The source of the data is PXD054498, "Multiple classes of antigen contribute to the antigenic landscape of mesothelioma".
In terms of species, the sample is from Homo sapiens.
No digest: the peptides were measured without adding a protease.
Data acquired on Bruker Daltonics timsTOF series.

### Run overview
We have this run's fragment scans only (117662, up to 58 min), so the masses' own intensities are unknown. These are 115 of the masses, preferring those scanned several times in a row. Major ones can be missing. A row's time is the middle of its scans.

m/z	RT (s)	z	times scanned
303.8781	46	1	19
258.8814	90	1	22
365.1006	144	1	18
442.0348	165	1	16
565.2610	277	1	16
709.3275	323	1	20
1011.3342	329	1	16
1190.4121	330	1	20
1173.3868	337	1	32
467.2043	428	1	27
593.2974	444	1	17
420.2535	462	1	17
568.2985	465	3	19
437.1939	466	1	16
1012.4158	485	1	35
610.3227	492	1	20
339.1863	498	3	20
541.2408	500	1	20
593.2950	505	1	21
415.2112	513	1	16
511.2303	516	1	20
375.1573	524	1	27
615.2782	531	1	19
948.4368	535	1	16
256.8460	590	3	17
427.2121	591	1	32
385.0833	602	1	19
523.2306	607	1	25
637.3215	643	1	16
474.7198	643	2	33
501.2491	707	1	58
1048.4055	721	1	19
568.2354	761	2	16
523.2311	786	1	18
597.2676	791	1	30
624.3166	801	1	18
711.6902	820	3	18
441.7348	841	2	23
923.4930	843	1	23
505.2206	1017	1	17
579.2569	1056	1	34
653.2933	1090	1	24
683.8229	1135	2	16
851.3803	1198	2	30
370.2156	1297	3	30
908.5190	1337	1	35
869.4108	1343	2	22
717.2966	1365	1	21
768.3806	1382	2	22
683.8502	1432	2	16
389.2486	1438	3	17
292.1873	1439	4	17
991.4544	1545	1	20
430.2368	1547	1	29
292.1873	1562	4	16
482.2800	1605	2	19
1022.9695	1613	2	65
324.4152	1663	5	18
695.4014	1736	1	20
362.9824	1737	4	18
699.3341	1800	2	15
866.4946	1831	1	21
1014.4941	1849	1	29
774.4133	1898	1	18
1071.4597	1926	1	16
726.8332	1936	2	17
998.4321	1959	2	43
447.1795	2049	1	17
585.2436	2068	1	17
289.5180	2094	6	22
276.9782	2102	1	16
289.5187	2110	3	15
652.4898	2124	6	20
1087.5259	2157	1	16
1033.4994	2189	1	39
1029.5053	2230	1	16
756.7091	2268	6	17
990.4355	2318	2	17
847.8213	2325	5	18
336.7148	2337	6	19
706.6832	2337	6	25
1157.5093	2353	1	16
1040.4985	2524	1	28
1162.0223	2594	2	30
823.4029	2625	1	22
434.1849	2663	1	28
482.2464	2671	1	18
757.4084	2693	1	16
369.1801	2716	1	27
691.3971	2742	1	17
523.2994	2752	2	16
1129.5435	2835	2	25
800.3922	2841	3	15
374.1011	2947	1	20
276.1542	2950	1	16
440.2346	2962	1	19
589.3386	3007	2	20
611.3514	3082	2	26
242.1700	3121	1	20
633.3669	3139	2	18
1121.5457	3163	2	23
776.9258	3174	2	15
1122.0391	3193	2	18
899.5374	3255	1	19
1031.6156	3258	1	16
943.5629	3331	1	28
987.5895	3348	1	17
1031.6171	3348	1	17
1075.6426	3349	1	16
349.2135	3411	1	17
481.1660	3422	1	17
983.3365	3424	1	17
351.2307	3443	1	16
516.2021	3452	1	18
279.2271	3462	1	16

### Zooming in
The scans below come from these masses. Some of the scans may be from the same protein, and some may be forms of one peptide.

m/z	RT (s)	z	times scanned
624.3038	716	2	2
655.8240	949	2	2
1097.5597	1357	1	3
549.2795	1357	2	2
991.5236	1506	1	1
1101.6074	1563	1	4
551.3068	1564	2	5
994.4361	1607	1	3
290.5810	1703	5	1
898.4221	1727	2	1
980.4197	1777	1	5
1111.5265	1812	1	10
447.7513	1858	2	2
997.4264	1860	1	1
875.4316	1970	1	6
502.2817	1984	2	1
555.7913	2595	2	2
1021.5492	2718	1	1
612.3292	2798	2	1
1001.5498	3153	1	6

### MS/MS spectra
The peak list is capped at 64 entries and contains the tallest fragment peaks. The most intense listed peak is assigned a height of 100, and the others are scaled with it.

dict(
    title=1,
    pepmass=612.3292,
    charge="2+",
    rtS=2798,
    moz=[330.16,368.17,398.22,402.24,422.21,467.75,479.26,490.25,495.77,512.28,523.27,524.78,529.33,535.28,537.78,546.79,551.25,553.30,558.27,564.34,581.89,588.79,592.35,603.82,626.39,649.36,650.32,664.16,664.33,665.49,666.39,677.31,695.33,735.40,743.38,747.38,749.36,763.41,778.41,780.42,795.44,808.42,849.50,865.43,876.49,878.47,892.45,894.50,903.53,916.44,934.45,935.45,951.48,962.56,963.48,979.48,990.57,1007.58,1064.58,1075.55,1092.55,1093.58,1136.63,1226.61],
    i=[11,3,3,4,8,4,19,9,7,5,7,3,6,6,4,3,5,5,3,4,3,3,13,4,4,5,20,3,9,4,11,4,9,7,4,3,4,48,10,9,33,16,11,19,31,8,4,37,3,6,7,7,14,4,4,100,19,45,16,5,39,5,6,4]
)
Fragment assignments:
529.33: y5+
666.39: y6+
795.44: y7+
398.22: y7++
894.50: y8+
1007.58: y9+
1136.63: y10+
330.16: b3+
558.27: b5+
695.33: b6+
808.42: b7+
865.43: b8+
979.48: b9+
490.25: b9++
1092.55: b10+
546.79: b10++
649.36: y6-NH3+
778.41: y7-NH3+
876.49: y8-H2O+
990.57: y9-NH3+
495.77: y9-NH3++
677.31: b6-H2O+
1075.55: b10-NH3+
537.78: b10-H2O++
780.42: a7+
951.48: a9+
1064.58: a10+
603.82: precursor-NH3++
422.21: HLGN internal
479.26: LVEH internal
Top hit: SELVEHLGNLL (confidence 0.99)
From: Vascular endothelial growth factor receptor 2 (KDR, P35968)

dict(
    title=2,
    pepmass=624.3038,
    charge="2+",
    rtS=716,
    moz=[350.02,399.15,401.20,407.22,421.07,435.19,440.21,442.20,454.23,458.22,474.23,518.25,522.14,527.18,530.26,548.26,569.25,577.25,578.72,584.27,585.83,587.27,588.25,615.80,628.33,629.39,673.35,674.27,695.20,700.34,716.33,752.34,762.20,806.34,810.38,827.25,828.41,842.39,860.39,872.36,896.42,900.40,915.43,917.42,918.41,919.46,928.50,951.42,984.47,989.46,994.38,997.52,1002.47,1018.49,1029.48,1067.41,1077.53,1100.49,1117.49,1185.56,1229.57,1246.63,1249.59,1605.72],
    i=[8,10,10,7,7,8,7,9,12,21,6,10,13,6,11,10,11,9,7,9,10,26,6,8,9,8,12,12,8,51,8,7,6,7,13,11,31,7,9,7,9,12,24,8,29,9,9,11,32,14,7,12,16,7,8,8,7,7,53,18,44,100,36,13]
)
Fragment assignments:
548.26: y5+
458.22: b4+
587.27: b5+
700.34: b6+
828.41: b7+
915.43: b8+
1002.47: b9+
530.26: y5-H2O+
440.21: b4-H2O+
569.25: b5-H2O+
810.38: b7-H2O+
984.47: b9-H2O+
615.80: precursor-NH3++
Top hit: AEEKEIQSSNL (confidence 0.99)
From: Huntingtin-interacting protein K (HYPK, Q9NX55)

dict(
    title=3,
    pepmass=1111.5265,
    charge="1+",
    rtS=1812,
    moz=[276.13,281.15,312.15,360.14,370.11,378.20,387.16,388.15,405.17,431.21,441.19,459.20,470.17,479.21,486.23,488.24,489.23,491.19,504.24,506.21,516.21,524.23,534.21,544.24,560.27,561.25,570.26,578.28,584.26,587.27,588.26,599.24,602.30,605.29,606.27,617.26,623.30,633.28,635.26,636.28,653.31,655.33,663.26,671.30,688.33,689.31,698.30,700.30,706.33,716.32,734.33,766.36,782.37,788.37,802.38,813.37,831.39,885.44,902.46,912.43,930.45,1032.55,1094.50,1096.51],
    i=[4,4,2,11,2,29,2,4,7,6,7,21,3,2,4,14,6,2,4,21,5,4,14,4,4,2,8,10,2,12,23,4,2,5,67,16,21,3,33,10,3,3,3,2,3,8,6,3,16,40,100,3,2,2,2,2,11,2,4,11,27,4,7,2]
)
Fragment assignments:
281.15: y2+
378.20: y3+
782.37: y6+
459.20: b4+
606.27: b5+
734.33: b6+
831.39: b7+
930.45: b8+
488.24: y4-H2O+
489.23: y4-NH3+
441.19: b4-H2O+
588.26: b5-H2O+
716.32: b6-H2O+
813.37: b7-H2O+
912.43: b8-H2O+
431.21: a4+
578.28: a5+
706.33: a6+
902.46: a8+
1094.50: precursor-NH3+
276.13: FQ internal
360.14: TEE internal
387.16: EFQ-H2O internal
405.17: EFQ internal
534.21: EEFQ internal
Top hit: VTEEFQPVY (confidence 0.99)
From: Integrin beta-1 (ITGB1, P05556)

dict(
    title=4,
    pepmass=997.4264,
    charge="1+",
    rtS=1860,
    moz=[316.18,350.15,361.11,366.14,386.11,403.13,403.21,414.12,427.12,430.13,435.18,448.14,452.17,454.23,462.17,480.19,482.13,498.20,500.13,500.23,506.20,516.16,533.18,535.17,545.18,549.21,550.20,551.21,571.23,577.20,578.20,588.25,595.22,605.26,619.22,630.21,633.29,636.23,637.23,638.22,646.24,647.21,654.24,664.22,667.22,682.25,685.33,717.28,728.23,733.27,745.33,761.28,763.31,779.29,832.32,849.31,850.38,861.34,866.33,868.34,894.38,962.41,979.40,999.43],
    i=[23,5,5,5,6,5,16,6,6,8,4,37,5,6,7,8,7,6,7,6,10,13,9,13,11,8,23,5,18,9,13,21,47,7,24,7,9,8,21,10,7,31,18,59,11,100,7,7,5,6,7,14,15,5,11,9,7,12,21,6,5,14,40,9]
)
Fragment assignments:
316.18: y3+
403.21: y4+
763.31: y7+
850.38: y8+
366.14: b3+
480.19: b4+
595.22: b5+
682.25: b6+
779.29: b7+
866.33: b8+
500.23: y5-H2O+
745.33: y7-H2O+
832.32: y8-H2O+
462.17: b4-H2O+
577.20: b5-H2O+
578.20: b5-NH3+
664.22: b6-H2O+
761.28: b7-H2O+
849.31: b8-NH3+
654.24: a6+
979.40: precursor-H2O+
448.14: SMND internal
Top hit: FSMNDSPSL (confidence 0.99)
From: Serine/threonine-protein kinase SIK2 (SIK2, Q9H0K1)

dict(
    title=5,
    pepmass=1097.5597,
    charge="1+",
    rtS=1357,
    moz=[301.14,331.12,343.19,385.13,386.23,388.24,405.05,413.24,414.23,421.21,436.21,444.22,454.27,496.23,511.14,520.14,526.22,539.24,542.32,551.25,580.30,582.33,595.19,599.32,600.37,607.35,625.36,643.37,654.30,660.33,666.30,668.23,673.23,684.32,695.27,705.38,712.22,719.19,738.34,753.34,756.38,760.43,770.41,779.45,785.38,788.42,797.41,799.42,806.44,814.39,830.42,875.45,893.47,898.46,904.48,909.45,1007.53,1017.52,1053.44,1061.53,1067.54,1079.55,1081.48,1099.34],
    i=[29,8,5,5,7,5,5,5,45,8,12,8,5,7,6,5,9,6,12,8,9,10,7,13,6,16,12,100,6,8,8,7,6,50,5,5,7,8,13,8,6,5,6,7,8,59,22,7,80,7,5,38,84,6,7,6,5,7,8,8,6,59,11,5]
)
Fragment assignments:
684.32: y5+
797.41: y6+
301.14: b3+
414.23: b4+
542.32: b5+
643.37: b6+
806.44: b7+
893.47: b8+
666.30: y5-H2O+
625.36: b6-H2O+
788.42: b7-H2O+
875.45: b8-H2O+
386.23: a4+
1079.55: precursor-H2O+
343.19: TQI internal
Top hit: ATQIKTYSW (confidence 0.99)
From: Ras-related protein Rab-3B (RAB3B, P20337) (or a close relative)

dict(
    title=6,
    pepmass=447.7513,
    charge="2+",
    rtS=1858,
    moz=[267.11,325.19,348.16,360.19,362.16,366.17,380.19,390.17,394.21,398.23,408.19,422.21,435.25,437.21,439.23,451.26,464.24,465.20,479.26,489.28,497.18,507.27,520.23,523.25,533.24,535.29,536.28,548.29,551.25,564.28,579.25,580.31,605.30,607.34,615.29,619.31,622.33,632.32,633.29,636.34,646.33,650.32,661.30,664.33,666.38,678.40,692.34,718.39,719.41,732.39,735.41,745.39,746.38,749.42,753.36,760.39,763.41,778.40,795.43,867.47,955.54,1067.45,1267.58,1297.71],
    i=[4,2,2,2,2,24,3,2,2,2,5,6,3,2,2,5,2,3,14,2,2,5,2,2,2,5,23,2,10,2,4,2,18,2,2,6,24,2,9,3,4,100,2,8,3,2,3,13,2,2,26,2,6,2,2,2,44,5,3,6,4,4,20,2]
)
Compared with scan 1, the neutral mass is about 329.16 Da lighter. Shared peaks include that scan's y6+, y7+ and y7++. Moved by the same mass: that scan's b6+ to 366.17 (b3+ here), b7+ to 479.26 (b4+ here), b8+ to 536.28 (b5+ here), b9+ to 650.32 (b6+ here), b10+ to 763.41 (b7+ here).
Fragment assignments:
666.38: y6+
795.43: y7+
398.23: y7++
366.17: b3+
479.26: b4+
536.28: b5+
650.32: b6+
763.41: b7+
325.19: y6-NH3++
778.40: y7-NH3+
348.16: b3-H2O+
632.32: b6-H2O+
633.29: b6-NH3+
745.39: b7-H2O+
746.38: b7-NH3+
451.26: a4+
622.33: a6+
735.41: a7+
439.23: precursor-NH3++
267.11: EH internal
380.19: EHL internal
422.21: HLGN internal
437.21: EHLG internal
Top hit: VEHLGNLL (confidence 0.98)
From: Vascular endothelial growth factor receptor 2 (KDR, P35968)

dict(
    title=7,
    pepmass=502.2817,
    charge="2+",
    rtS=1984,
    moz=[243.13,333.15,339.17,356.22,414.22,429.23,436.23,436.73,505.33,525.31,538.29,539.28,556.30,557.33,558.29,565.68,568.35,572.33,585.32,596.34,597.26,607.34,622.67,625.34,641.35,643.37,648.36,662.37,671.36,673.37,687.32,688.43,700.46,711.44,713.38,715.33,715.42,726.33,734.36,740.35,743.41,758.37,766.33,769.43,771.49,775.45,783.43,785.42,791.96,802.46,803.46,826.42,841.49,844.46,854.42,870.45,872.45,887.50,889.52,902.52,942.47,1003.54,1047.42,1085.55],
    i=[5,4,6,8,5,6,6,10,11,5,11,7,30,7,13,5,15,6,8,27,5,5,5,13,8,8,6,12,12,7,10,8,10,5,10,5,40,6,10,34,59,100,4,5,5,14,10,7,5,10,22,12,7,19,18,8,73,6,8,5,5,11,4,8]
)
Fragment assignments:
688.43: y7+
803.46: y8+
429.23: b4+
585.32: b6+
785.42: b8+
872.45: b9+
557.33: y6-H2O+
844.46: a9+
Top hit: SIDIVGISSL (confidence 0.95)
From: Sentrin-specific protease 7 (SENP7, Q9BQF6)

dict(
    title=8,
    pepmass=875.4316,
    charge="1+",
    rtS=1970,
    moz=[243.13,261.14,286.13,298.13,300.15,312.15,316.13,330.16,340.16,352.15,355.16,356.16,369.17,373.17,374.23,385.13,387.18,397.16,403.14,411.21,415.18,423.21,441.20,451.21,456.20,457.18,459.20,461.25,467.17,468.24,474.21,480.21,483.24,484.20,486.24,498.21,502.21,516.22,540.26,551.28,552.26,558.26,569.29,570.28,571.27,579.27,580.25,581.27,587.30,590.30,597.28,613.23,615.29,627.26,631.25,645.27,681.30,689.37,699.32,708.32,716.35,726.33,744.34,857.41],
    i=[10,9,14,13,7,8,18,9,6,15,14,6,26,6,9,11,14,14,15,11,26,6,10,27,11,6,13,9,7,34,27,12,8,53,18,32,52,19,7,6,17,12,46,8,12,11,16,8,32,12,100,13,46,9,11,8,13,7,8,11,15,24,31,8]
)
Fragment assignments:
261.14: y2+
374.23: y3+
461.25: y4+
590.30: y5+
689.37: y6+
286.13: b3+
415.18: b4+
502.21: b5+
615.29: b6+
744.34: b7+
243.13: y2-H2O+
397.16: b4-H2O+
484.20: b5-H2O+
597.28: b6-H2O+
726.33: b7-H2O+
387.18: a4+
474.21: a5+
587.30: a6+
716.35: a7+
857.41: precursor-H2O+
312.15: ESI-H2O internal
330.16: ESI internal
459.20: ESIE internal
Top hit: GEVESIEL (confidence 0.70); else EGISDLEL (confidence 0.25)
The evidence is split between these peptides.
From: Heterogeneous nuclear ribonucleoprotein D0 (HNRNPD, Q14103), if the peptide is right

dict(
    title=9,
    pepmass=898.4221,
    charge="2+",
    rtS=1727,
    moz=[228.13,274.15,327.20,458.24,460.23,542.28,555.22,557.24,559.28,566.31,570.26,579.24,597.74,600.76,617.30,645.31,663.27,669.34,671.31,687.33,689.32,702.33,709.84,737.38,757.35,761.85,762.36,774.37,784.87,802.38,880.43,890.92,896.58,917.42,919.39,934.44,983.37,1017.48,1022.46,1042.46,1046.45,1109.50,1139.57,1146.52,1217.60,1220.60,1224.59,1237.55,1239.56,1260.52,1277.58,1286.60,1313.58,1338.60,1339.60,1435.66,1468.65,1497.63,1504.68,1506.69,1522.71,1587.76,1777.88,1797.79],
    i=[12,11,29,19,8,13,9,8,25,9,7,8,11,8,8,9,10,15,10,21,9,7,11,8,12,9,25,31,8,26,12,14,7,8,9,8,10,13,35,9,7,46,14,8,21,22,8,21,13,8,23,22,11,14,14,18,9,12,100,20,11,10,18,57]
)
Fragment assignments: none
Top hit: no confident match

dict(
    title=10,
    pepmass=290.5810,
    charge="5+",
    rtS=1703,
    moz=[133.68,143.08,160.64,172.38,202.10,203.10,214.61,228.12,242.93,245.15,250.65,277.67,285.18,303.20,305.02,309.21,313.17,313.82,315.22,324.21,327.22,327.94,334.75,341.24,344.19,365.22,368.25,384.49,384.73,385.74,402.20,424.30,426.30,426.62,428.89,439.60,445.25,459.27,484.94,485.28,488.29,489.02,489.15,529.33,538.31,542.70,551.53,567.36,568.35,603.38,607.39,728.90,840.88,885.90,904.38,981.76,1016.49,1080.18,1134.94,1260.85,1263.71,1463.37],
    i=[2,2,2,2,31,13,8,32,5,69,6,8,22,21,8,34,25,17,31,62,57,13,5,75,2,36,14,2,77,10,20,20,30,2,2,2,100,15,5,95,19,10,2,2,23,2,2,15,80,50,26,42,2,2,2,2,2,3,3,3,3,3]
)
Fragment assignments: none
Top hit: unidentified

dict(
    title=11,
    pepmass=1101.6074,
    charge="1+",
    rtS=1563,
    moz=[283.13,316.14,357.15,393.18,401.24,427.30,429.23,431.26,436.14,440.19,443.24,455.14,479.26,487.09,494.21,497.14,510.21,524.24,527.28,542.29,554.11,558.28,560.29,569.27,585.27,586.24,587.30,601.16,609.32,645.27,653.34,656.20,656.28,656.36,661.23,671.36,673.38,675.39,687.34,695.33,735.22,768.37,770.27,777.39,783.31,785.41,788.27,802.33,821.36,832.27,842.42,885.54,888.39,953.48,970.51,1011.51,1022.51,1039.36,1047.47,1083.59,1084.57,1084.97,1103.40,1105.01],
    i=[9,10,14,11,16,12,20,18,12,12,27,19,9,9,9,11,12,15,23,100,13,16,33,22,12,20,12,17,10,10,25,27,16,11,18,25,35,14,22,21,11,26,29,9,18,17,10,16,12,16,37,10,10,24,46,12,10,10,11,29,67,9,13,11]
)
Fragment assignments:
431.26: y4+
560.29: y5+
673.38: y6+
885.54: y8+
316.14: b3+
429.23: b4+
671.36: b6+
785.41: b7+
842.42: b8+
970.51: b9+
542.29: y5-H2O+
656.36: y6-NH3+
653.34: b6-H2O+
768.37: b7-NH3+
953.48: b9-NH3+
401.24: a4+
1083.59: precursor-H2O+
1084.57: precursor-NH3+
Top hit: SEVILENGKL (confidence 0.99)
From: Integrin beta-1 (ITGB1, P05556)

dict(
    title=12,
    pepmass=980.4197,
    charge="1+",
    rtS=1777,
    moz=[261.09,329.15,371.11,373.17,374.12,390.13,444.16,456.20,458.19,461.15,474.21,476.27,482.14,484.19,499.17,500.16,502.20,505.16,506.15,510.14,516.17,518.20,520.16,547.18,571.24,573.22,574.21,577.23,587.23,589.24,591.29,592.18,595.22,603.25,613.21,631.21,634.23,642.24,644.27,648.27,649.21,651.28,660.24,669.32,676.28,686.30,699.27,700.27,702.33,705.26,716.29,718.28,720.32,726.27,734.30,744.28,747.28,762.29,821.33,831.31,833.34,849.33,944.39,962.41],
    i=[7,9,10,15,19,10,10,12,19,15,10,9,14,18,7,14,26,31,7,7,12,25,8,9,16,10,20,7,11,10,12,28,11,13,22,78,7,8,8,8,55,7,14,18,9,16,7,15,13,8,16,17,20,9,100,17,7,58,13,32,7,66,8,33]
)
Fragment assignments:
476.27: y5+
591.29: y6+
720.32: y7+
261.09: b2+
390.13: b3+
505.16: b4+
592.18: b5+
649.21: b6+
762.29: b7+
849.33: b8+
702.33: y7-H2O+
744.28: b7-H2O+
831.31: b8-H2O+
734.30: a7+
821.33: a8+
962.41: precursor-H2O+
373.17: DSGL internal
374.12: EED internal
461.15: EEDS internal
Top hit: MEEDSGLSL (confidence 0.98)
From: Vascular endothelial growth factor receptor 2 (KDR, P35968)

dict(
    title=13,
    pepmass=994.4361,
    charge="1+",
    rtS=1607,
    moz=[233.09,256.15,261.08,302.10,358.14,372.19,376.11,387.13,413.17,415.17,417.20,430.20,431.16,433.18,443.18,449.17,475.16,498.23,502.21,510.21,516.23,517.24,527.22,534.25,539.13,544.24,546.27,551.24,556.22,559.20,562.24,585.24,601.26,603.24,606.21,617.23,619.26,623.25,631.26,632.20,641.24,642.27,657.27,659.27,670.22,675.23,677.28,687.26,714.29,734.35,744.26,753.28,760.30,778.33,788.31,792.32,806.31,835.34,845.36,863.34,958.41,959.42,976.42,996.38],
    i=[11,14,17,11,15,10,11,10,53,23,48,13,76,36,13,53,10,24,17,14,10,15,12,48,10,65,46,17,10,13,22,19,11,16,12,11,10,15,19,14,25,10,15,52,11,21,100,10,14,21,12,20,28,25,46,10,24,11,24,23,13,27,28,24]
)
Fragment assignments:
433.18: y4+
546.27: y5+
734.35: y7+
261.08: b2+
449.17: b4+
562.24: b5+
677.28: b6+
806.31: b7+
863.34: b8+
415.17: y4-H2O+
431.16: b4-H2O+
544.24: b5-H2O+
659.27: b6-H2O+
788.31: b7-H2O+
845.36: b8-H2O+
233.09: a2+
534.25: a5+
778.33: a7+
835.34: a8+
976.42: precursor-H2O+
417.20: TSID internal
Top hit: METSIDEGL (confidence 0.99)
From: Serine/threonine-protein kinase SIK2 (SIK2, Q9H0K1)

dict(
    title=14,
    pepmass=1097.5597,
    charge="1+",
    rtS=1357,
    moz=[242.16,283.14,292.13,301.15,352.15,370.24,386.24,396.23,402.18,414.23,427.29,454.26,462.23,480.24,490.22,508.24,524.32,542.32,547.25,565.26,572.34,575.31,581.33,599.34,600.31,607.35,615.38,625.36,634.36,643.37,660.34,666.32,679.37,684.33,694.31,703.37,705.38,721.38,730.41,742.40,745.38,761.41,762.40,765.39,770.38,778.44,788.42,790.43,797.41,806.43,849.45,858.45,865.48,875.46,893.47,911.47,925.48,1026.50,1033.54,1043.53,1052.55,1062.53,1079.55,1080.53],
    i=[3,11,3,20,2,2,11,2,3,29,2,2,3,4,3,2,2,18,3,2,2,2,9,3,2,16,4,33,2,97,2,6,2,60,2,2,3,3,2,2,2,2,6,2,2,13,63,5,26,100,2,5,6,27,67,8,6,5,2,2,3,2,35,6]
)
Same precursor as scan 5 and at about the same time. Shared peaks include that scan's b3+, b4+, b5+, b6+, b7+, b8+, y5+ and y6+.
Fragment assignments:
292.13: y2+
684.33: y5+
797.41: y6+
925.48: y7+
1026.50: y8+
301.15: b3+
414.23: b4+
542.32: b5+
643.37: b6+
806.43: b7+
893.47: b8+
666.32: y5-H2O+
396.23: b4-H2O+
524.32: b5-H2O+
625.36: b6-H2O+
788.42: b7-H2O+
875.46: b8-H2O+
386.24: a4+
615.38: a6+
778.44: a7+
865.48: a8+
1079.55: precursor-H2O+
1080.53: precursor-NH3+
352.15: TYS internal
370.24: QIK internal
480.24: KTYS internal
Top hit: ATQIKTYSW (confidence 0.99)
From: Ras-related protein Rab-3B (RAB3B, P20337) (or a close relative)

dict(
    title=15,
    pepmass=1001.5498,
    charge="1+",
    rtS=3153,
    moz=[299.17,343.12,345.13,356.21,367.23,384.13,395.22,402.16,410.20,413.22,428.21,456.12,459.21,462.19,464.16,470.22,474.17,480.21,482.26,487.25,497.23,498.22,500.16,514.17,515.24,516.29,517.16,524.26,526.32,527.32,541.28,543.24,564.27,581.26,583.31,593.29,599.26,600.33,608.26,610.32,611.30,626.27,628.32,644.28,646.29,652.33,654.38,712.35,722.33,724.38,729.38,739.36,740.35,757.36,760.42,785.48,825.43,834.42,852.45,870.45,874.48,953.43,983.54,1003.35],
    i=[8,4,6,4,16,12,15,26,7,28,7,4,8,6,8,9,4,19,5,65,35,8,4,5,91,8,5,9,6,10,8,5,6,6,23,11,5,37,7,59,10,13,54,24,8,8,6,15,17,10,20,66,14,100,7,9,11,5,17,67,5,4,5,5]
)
Fragment assignments:
785.48: y7+
345.13: b3+
402.16: b4+
515.24: b5+
628.32: b6+
757.36: b7+
870.45: b8+
356.21: y3-H2O+
497.23: b5-H2O+
498.22: b5-NH3+
610.32: b6-H2O+
611.30: b6-NH3+
739.36: b7-H2O+
740.35: b7-NH3+
852.45: b8-H2O+
487.25: a5+
600.33: a6+
729.38: a7+
983.54: precursor-H2O+
299.17: QGL internal
428.21: EQGL internal
Top hit: SEQGLIEIL (confidence 0.99)
From: Programmed cell death protein 5 (PDCD5, O14737)

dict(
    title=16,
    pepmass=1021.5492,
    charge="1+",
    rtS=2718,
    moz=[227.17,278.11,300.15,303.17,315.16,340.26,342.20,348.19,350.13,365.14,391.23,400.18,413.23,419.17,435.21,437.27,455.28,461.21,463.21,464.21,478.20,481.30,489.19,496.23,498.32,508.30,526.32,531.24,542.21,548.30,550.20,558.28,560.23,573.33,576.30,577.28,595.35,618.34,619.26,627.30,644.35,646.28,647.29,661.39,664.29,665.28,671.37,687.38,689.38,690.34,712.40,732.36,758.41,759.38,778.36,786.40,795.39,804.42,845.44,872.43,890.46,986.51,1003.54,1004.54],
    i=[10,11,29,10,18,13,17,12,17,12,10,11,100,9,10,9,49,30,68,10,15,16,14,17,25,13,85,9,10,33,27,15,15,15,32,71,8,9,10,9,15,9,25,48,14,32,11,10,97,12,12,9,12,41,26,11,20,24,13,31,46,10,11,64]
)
Fragment assignments:
496.23: y4+
795.39: y7+
227.17: b2+
340.26: b3+
455.28: b4+
526.32: b5+
689.38: b6+
890.46: b8+
315.16: y3-H2O+
664.29: y6-H2O+
665.28: y6-NH3+
778.36: y7-NH3+
437.27: b4-H2O+
508.30: b5-H2O+
671.37: b6-H2O+
786.40: b7-NH3+
872.43: b8-H2O+
498.32: a5+
661.39: a6+
1003.54: precursor-H2O+
1004.54: precursor-NH3+
300.15: IDA internal
342.20: IID internal
350.13: DAY internal
365.14: YNS internal
413.23: IIDA internal
463.21: IDAY internal
Top hit: LIIDAYNSL (confidence 0.99)
From: Integrin beta-1 (ITGB1, P05556)

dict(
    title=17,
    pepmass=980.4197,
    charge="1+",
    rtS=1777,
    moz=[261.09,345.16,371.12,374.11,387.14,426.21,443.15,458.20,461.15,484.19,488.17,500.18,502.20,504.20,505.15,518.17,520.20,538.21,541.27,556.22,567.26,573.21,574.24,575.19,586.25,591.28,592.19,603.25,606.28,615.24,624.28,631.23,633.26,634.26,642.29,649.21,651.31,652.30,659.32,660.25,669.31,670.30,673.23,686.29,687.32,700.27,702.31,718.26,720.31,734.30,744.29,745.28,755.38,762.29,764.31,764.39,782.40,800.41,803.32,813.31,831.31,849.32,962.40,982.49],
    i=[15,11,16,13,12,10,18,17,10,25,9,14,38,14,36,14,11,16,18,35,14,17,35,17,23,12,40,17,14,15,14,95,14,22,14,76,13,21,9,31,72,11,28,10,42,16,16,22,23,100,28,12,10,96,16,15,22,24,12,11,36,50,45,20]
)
The same precursor as scan 12 and at about the same time. Shared peaks include scan 12's b2+, b4+, b5+, b6+, b7+, b8+ and y6+.
Fragment assignments:
591.28: y6+
261.09: b2+
505.15: b4+
592.19: b5+
649.21: b6+
762.29: b7+
849.32: b8+
744.29: b7-H2O+
831.31: b8-H2O+
734.30: a7+
962.40: precursor-H2O+
374.11: EED internal
461.15: EEDS internal
745.28: b7-H2O+ M+1
Top hit: MEEDSGLSL (confidence 0.95)
From: Vascular endothelial growth factor receptor 2 (KDR, P35968)

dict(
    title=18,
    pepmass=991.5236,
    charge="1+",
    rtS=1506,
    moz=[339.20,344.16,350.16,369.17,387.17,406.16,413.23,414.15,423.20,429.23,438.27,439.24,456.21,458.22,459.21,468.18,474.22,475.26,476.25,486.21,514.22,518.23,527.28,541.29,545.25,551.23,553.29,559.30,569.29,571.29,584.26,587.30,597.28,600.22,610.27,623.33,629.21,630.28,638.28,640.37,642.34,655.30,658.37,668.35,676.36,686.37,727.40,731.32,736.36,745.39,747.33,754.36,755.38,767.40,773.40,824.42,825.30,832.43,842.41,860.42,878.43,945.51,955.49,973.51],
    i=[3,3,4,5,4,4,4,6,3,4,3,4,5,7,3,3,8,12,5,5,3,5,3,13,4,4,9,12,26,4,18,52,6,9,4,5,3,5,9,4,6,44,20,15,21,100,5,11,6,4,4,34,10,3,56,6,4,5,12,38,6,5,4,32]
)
Fragment assignments:
474.22: b4+
587.30: b5+
686.37: b6+
773.40: b7+
860.42: b8+
456.21: b4-H2O+
569.29: b5-H2O+
668.35: b6-H2O+
755.38: b7-H2O+
842.41: b8-H2O+
559.30: a5+
658.37: a6+
745.39: a7+
832.43: a8+
973.51: precursor-H2O+
429.23: ESIV internal
Top hit: KEESIVSSL (confidence 0.99)
From: ADP-ribosylation factor GTPase-activating protein 3 (ARFGAP3, Q9NP61)
Likely co-fragmented peptide: NSDPGLAVGY/1 at m/z 992.46, with b6+ 584.26, b7+ 655.30, y7+ 676.36, b8+ 754.36

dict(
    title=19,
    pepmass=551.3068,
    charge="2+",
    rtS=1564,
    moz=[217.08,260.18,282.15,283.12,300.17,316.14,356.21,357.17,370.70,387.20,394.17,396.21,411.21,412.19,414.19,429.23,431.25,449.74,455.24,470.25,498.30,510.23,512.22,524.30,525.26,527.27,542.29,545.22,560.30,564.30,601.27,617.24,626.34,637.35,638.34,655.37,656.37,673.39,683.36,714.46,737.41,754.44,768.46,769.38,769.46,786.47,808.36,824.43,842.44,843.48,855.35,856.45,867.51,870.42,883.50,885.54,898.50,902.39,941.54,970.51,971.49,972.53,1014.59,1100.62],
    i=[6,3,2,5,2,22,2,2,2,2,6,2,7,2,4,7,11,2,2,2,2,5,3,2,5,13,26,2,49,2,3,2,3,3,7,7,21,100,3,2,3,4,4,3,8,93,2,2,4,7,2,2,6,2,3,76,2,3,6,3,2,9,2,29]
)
The same neutral mass as scan 11, in a different charge state and at about the same time. Shared peaks include scan 11's b3+, b4+, b9+, y4+, y5+, y6+ and y8+.
Fragment assignments:
431.25: y4+
560.30: y5+
673.39: y6+
786.47: y7+
885.54: y8+
1014.59: y9+
217.08: b2+
316.14: b3+
429.23: b4+
970.51: b9+
655.37: y6-H2O+
656.37: y6-NH3+
768.46: y7-H2O+
867.51: y8-H2O+
524.30: b5-H2O+
542.29: precursor-H2O++
300.17: NGK internal
357.17: LEN internal
414.19: LENG internal
470.25: ILEN internal
Top hit: SEVILENGKL (confidence 0.99)
From: Integrin beta-1 (ITGB1, P05556)

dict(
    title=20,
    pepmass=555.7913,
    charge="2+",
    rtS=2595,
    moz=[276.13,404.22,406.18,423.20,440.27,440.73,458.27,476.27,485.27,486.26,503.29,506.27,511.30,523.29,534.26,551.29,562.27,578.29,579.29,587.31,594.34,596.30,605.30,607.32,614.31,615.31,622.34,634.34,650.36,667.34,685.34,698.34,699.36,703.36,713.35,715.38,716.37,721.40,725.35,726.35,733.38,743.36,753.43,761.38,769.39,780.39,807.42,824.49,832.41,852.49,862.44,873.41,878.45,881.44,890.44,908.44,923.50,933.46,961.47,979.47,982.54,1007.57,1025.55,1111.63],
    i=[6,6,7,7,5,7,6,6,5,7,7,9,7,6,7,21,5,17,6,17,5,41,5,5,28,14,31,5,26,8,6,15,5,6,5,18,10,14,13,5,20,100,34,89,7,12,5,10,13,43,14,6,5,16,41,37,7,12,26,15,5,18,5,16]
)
Fragment assignments:
753.43: y6+
852.49: y7+
486.26: b4+
614.31: b5+
761.38: b6+
908.44: b7+
979.47: b8+
596.30: b5-H2O+
743.36: b6-H2O+
890.44: b7-H2O+
961.47: b8-H2O+
733.38: a6+
276.13: QF internal
404.22: KQF internal
423.20: QFF internal
485.27: EVKQ internal
503.29: VKQF internal
551.29: KQFF internal
615.31: b5+ M+1
Top hit: EEVKQFFAL (confidence 0.99)
From: Phosphatidylinositol 4-phosphate 3-kinase C2 domain-containing subunit beta (PIK3C2B, O00750)

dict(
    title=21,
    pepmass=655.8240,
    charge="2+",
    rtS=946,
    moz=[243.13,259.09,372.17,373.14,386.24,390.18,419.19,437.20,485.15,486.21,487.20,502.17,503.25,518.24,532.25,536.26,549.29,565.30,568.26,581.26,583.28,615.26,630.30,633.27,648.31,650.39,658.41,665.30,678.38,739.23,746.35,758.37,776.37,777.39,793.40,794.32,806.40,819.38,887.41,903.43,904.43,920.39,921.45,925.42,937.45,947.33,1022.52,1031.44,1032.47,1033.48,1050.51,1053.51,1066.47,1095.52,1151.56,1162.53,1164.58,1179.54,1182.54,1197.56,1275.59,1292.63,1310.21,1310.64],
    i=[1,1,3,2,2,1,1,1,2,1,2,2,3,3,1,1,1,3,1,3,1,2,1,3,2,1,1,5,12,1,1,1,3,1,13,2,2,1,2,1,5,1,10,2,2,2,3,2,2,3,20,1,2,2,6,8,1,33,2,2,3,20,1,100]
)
Fragment assignments:
390.18: y3+
925.42: y7+
1053.51: y8+
1182.54: y9+
386.24: b3+
549.29: b4+
921.45: b7+
1050.51: b8+
1179.54: b9+
243.13: y2-H2O+
372.17: y3-H2O+
518.24: y8-H2O++
903.43: b7-H2O+
904.43: b7-NH3+
1032.47: b8-H2O+
1033.48: b8-NH3+
1162.53: b9-NH3+
581.26: b9-H2O++
1022.52: a8+
1310.64: precursor+
Top hit: KEKYTDREEL (confidence 0.90)
From: Putative heat shock protein HSP 90-beta 4 (HSP90AB4P, Q58FF6)

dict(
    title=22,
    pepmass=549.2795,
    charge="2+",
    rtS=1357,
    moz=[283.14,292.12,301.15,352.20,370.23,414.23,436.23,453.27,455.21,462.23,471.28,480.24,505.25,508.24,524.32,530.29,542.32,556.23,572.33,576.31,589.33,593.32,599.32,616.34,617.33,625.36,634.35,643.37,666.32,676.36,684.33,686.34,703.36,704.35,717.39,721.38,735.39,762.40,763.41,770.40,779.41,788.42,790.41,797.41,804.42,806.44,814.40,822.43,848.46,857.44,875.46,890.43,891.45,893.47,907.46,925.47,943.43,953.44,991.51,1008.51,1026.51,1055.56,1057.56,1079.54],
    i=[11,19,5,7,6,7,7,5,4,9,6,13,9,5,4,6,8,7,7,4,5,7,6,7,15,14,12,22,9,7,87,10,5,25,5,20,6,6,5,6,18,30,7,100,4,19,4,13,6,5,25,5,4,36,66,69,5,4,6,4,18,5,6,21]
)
The same neutral mass as scan 5, at another charge and at about the same time. Recurring here: scan 5's b3+, b4+, b5+, b6+, b7+, b8+, y5+ and y6+.
Fragment assignments:
292.12: y2+
556.23: y4+
684.33: y5+
797.41: y6+
925.47: y7+
1026.51: y8+
301.15: b3+
414.23: b4+
542.32: b5+
643.37: b6+
806.44: b7+
893.47: b8+
666.32: y5-H2O+
779.41: y6-H2O+
907.46: y7-H2O+
1008.51: y8-H2O+
505.25: y8-NH3++
283.14: b3-H2O+
524.32: b5-H2O+
625.36: b6-H2O+
788.42: b7-H2O+
875.46: b8-H2O+
471.28: TQIK internal
480.24: KTYS internal
Top hit: ATQIKTYSW (confidence 0.99)
From: Ras-related protein Rab-3B (RAB3B, P20337) (or a close relative)

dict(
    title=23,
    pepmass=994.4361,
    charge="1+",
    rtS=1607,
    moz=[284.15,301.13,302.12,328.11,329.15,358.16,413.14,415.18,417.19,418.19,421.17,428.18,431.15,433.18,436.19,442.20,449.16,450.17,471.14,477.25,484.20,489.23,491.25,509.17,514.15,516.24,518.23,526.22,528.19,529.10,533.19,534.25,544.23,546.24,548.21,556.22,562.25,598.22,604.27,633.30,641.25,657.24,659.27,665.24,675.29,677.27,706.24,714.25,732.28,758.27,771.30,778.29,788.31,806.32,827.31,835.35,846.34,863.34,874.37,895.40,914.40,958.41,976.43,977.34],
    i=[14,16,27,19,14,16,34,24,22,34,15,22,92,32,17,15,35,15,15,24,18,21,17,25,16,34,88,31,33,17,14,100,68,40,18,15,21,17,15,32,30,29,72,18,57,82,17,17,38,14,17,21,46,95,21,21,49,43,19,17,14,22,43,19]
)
The same precursor as scan 13 and at about the same time. The peaks in common include that scan's b4+, b5+, b6+, b7+ and b8+.
Fragment assignments:
633.30: y6+
449.16: b4+
562.25: b5+
677.27: b6+
806.32: b7+
863.34: b8+
415.18: y4-H2O+
431.15: b4-H2O+
544.23: b5-H2O+
659.27: b6-H2O+
788.31: b7-H2O+
421.17: a4+
534.25: a5+
976.43: precursor-H2O+
417.19: TSID internal
450.17: b4+ M+1
Top hit: METSIDEGL (confidence 0.99)
From: Serine/threonine-protein kinase SIK2 (SIK2, Q9H0K1)

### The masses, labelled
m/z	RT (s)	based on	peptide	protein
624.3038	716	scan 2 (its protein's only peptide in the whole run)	AEEKEIQSSNL	HYPK (rests on one peptide)
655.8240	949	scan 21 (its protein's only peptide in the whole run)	KEKYTDREEL	HSP90AB4P (rests on one peptide)
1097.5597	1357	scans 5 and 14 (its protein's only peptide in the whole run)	ATQIKTYSW	RAB3B (or a close relative) (rests on one peptide)
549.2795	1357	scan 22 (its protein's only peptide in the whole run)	ATQIKTYSW	RAB3B (or a close relative) (rests on one peptide)
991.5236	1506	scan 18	KEESIVSSL	ARFGAP3
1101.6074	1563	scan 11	SEVILENGKL	ITGB1
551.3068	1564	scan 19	SEVILENGKL	ITGB1
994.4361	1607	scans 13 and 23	METSIDEGL	SIK2
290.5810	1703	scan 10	no label	-
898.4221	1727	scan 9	no label	-
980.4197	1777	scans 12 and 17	MEEDSGLSL	KDR
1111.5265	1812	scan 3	VTEEFQPVY	ITGB1
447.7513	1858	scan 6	VEHLGNLL	KDR
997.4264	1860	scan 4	FSMNDSPSL	SIK2
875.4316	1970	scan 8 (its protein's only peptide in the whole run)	GEVESIEL (uncertain)	HNRNPD, if the peptide is right (rests on one peptide)
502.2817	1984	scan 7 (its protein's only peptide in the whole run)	SIDIVGISSL	SENP7 (rests on one peptide)
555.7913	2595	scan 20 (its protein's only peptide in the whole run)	EEVKQFFAL	PIK3C2B (rests on one peptide)
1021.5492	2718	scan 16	LIIDAYNSL	ITGB1
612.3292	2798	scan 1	SELVEHLGNLL	KDR
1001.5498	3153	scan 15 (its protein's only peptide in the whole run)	SEQGLIEIL	PDCD5 (rests on one peptide)

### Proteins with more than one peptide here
- Scans 1, 6, 12 and 17: 3 peptides of Vascular endothelial growth factor receptor 2 (KDR, P35968). These scans cover residues 1154-1164 and 1186-1194 of its 1356 residues.
- Scans 3, 11, 16 and 19: 3 peptides of Integrin beta-1 (ITGB1, P05556). These scans cover residues 337-345, 370-378 and 380-389 of its 798 residues.
- Scans 4, 13 and 23: 2 peptides of Serine/threonine-protein kinase SIK2 (SIK2, Q9H0K1). These scans cover residues 448-456 and 502-510 of its 926 residues.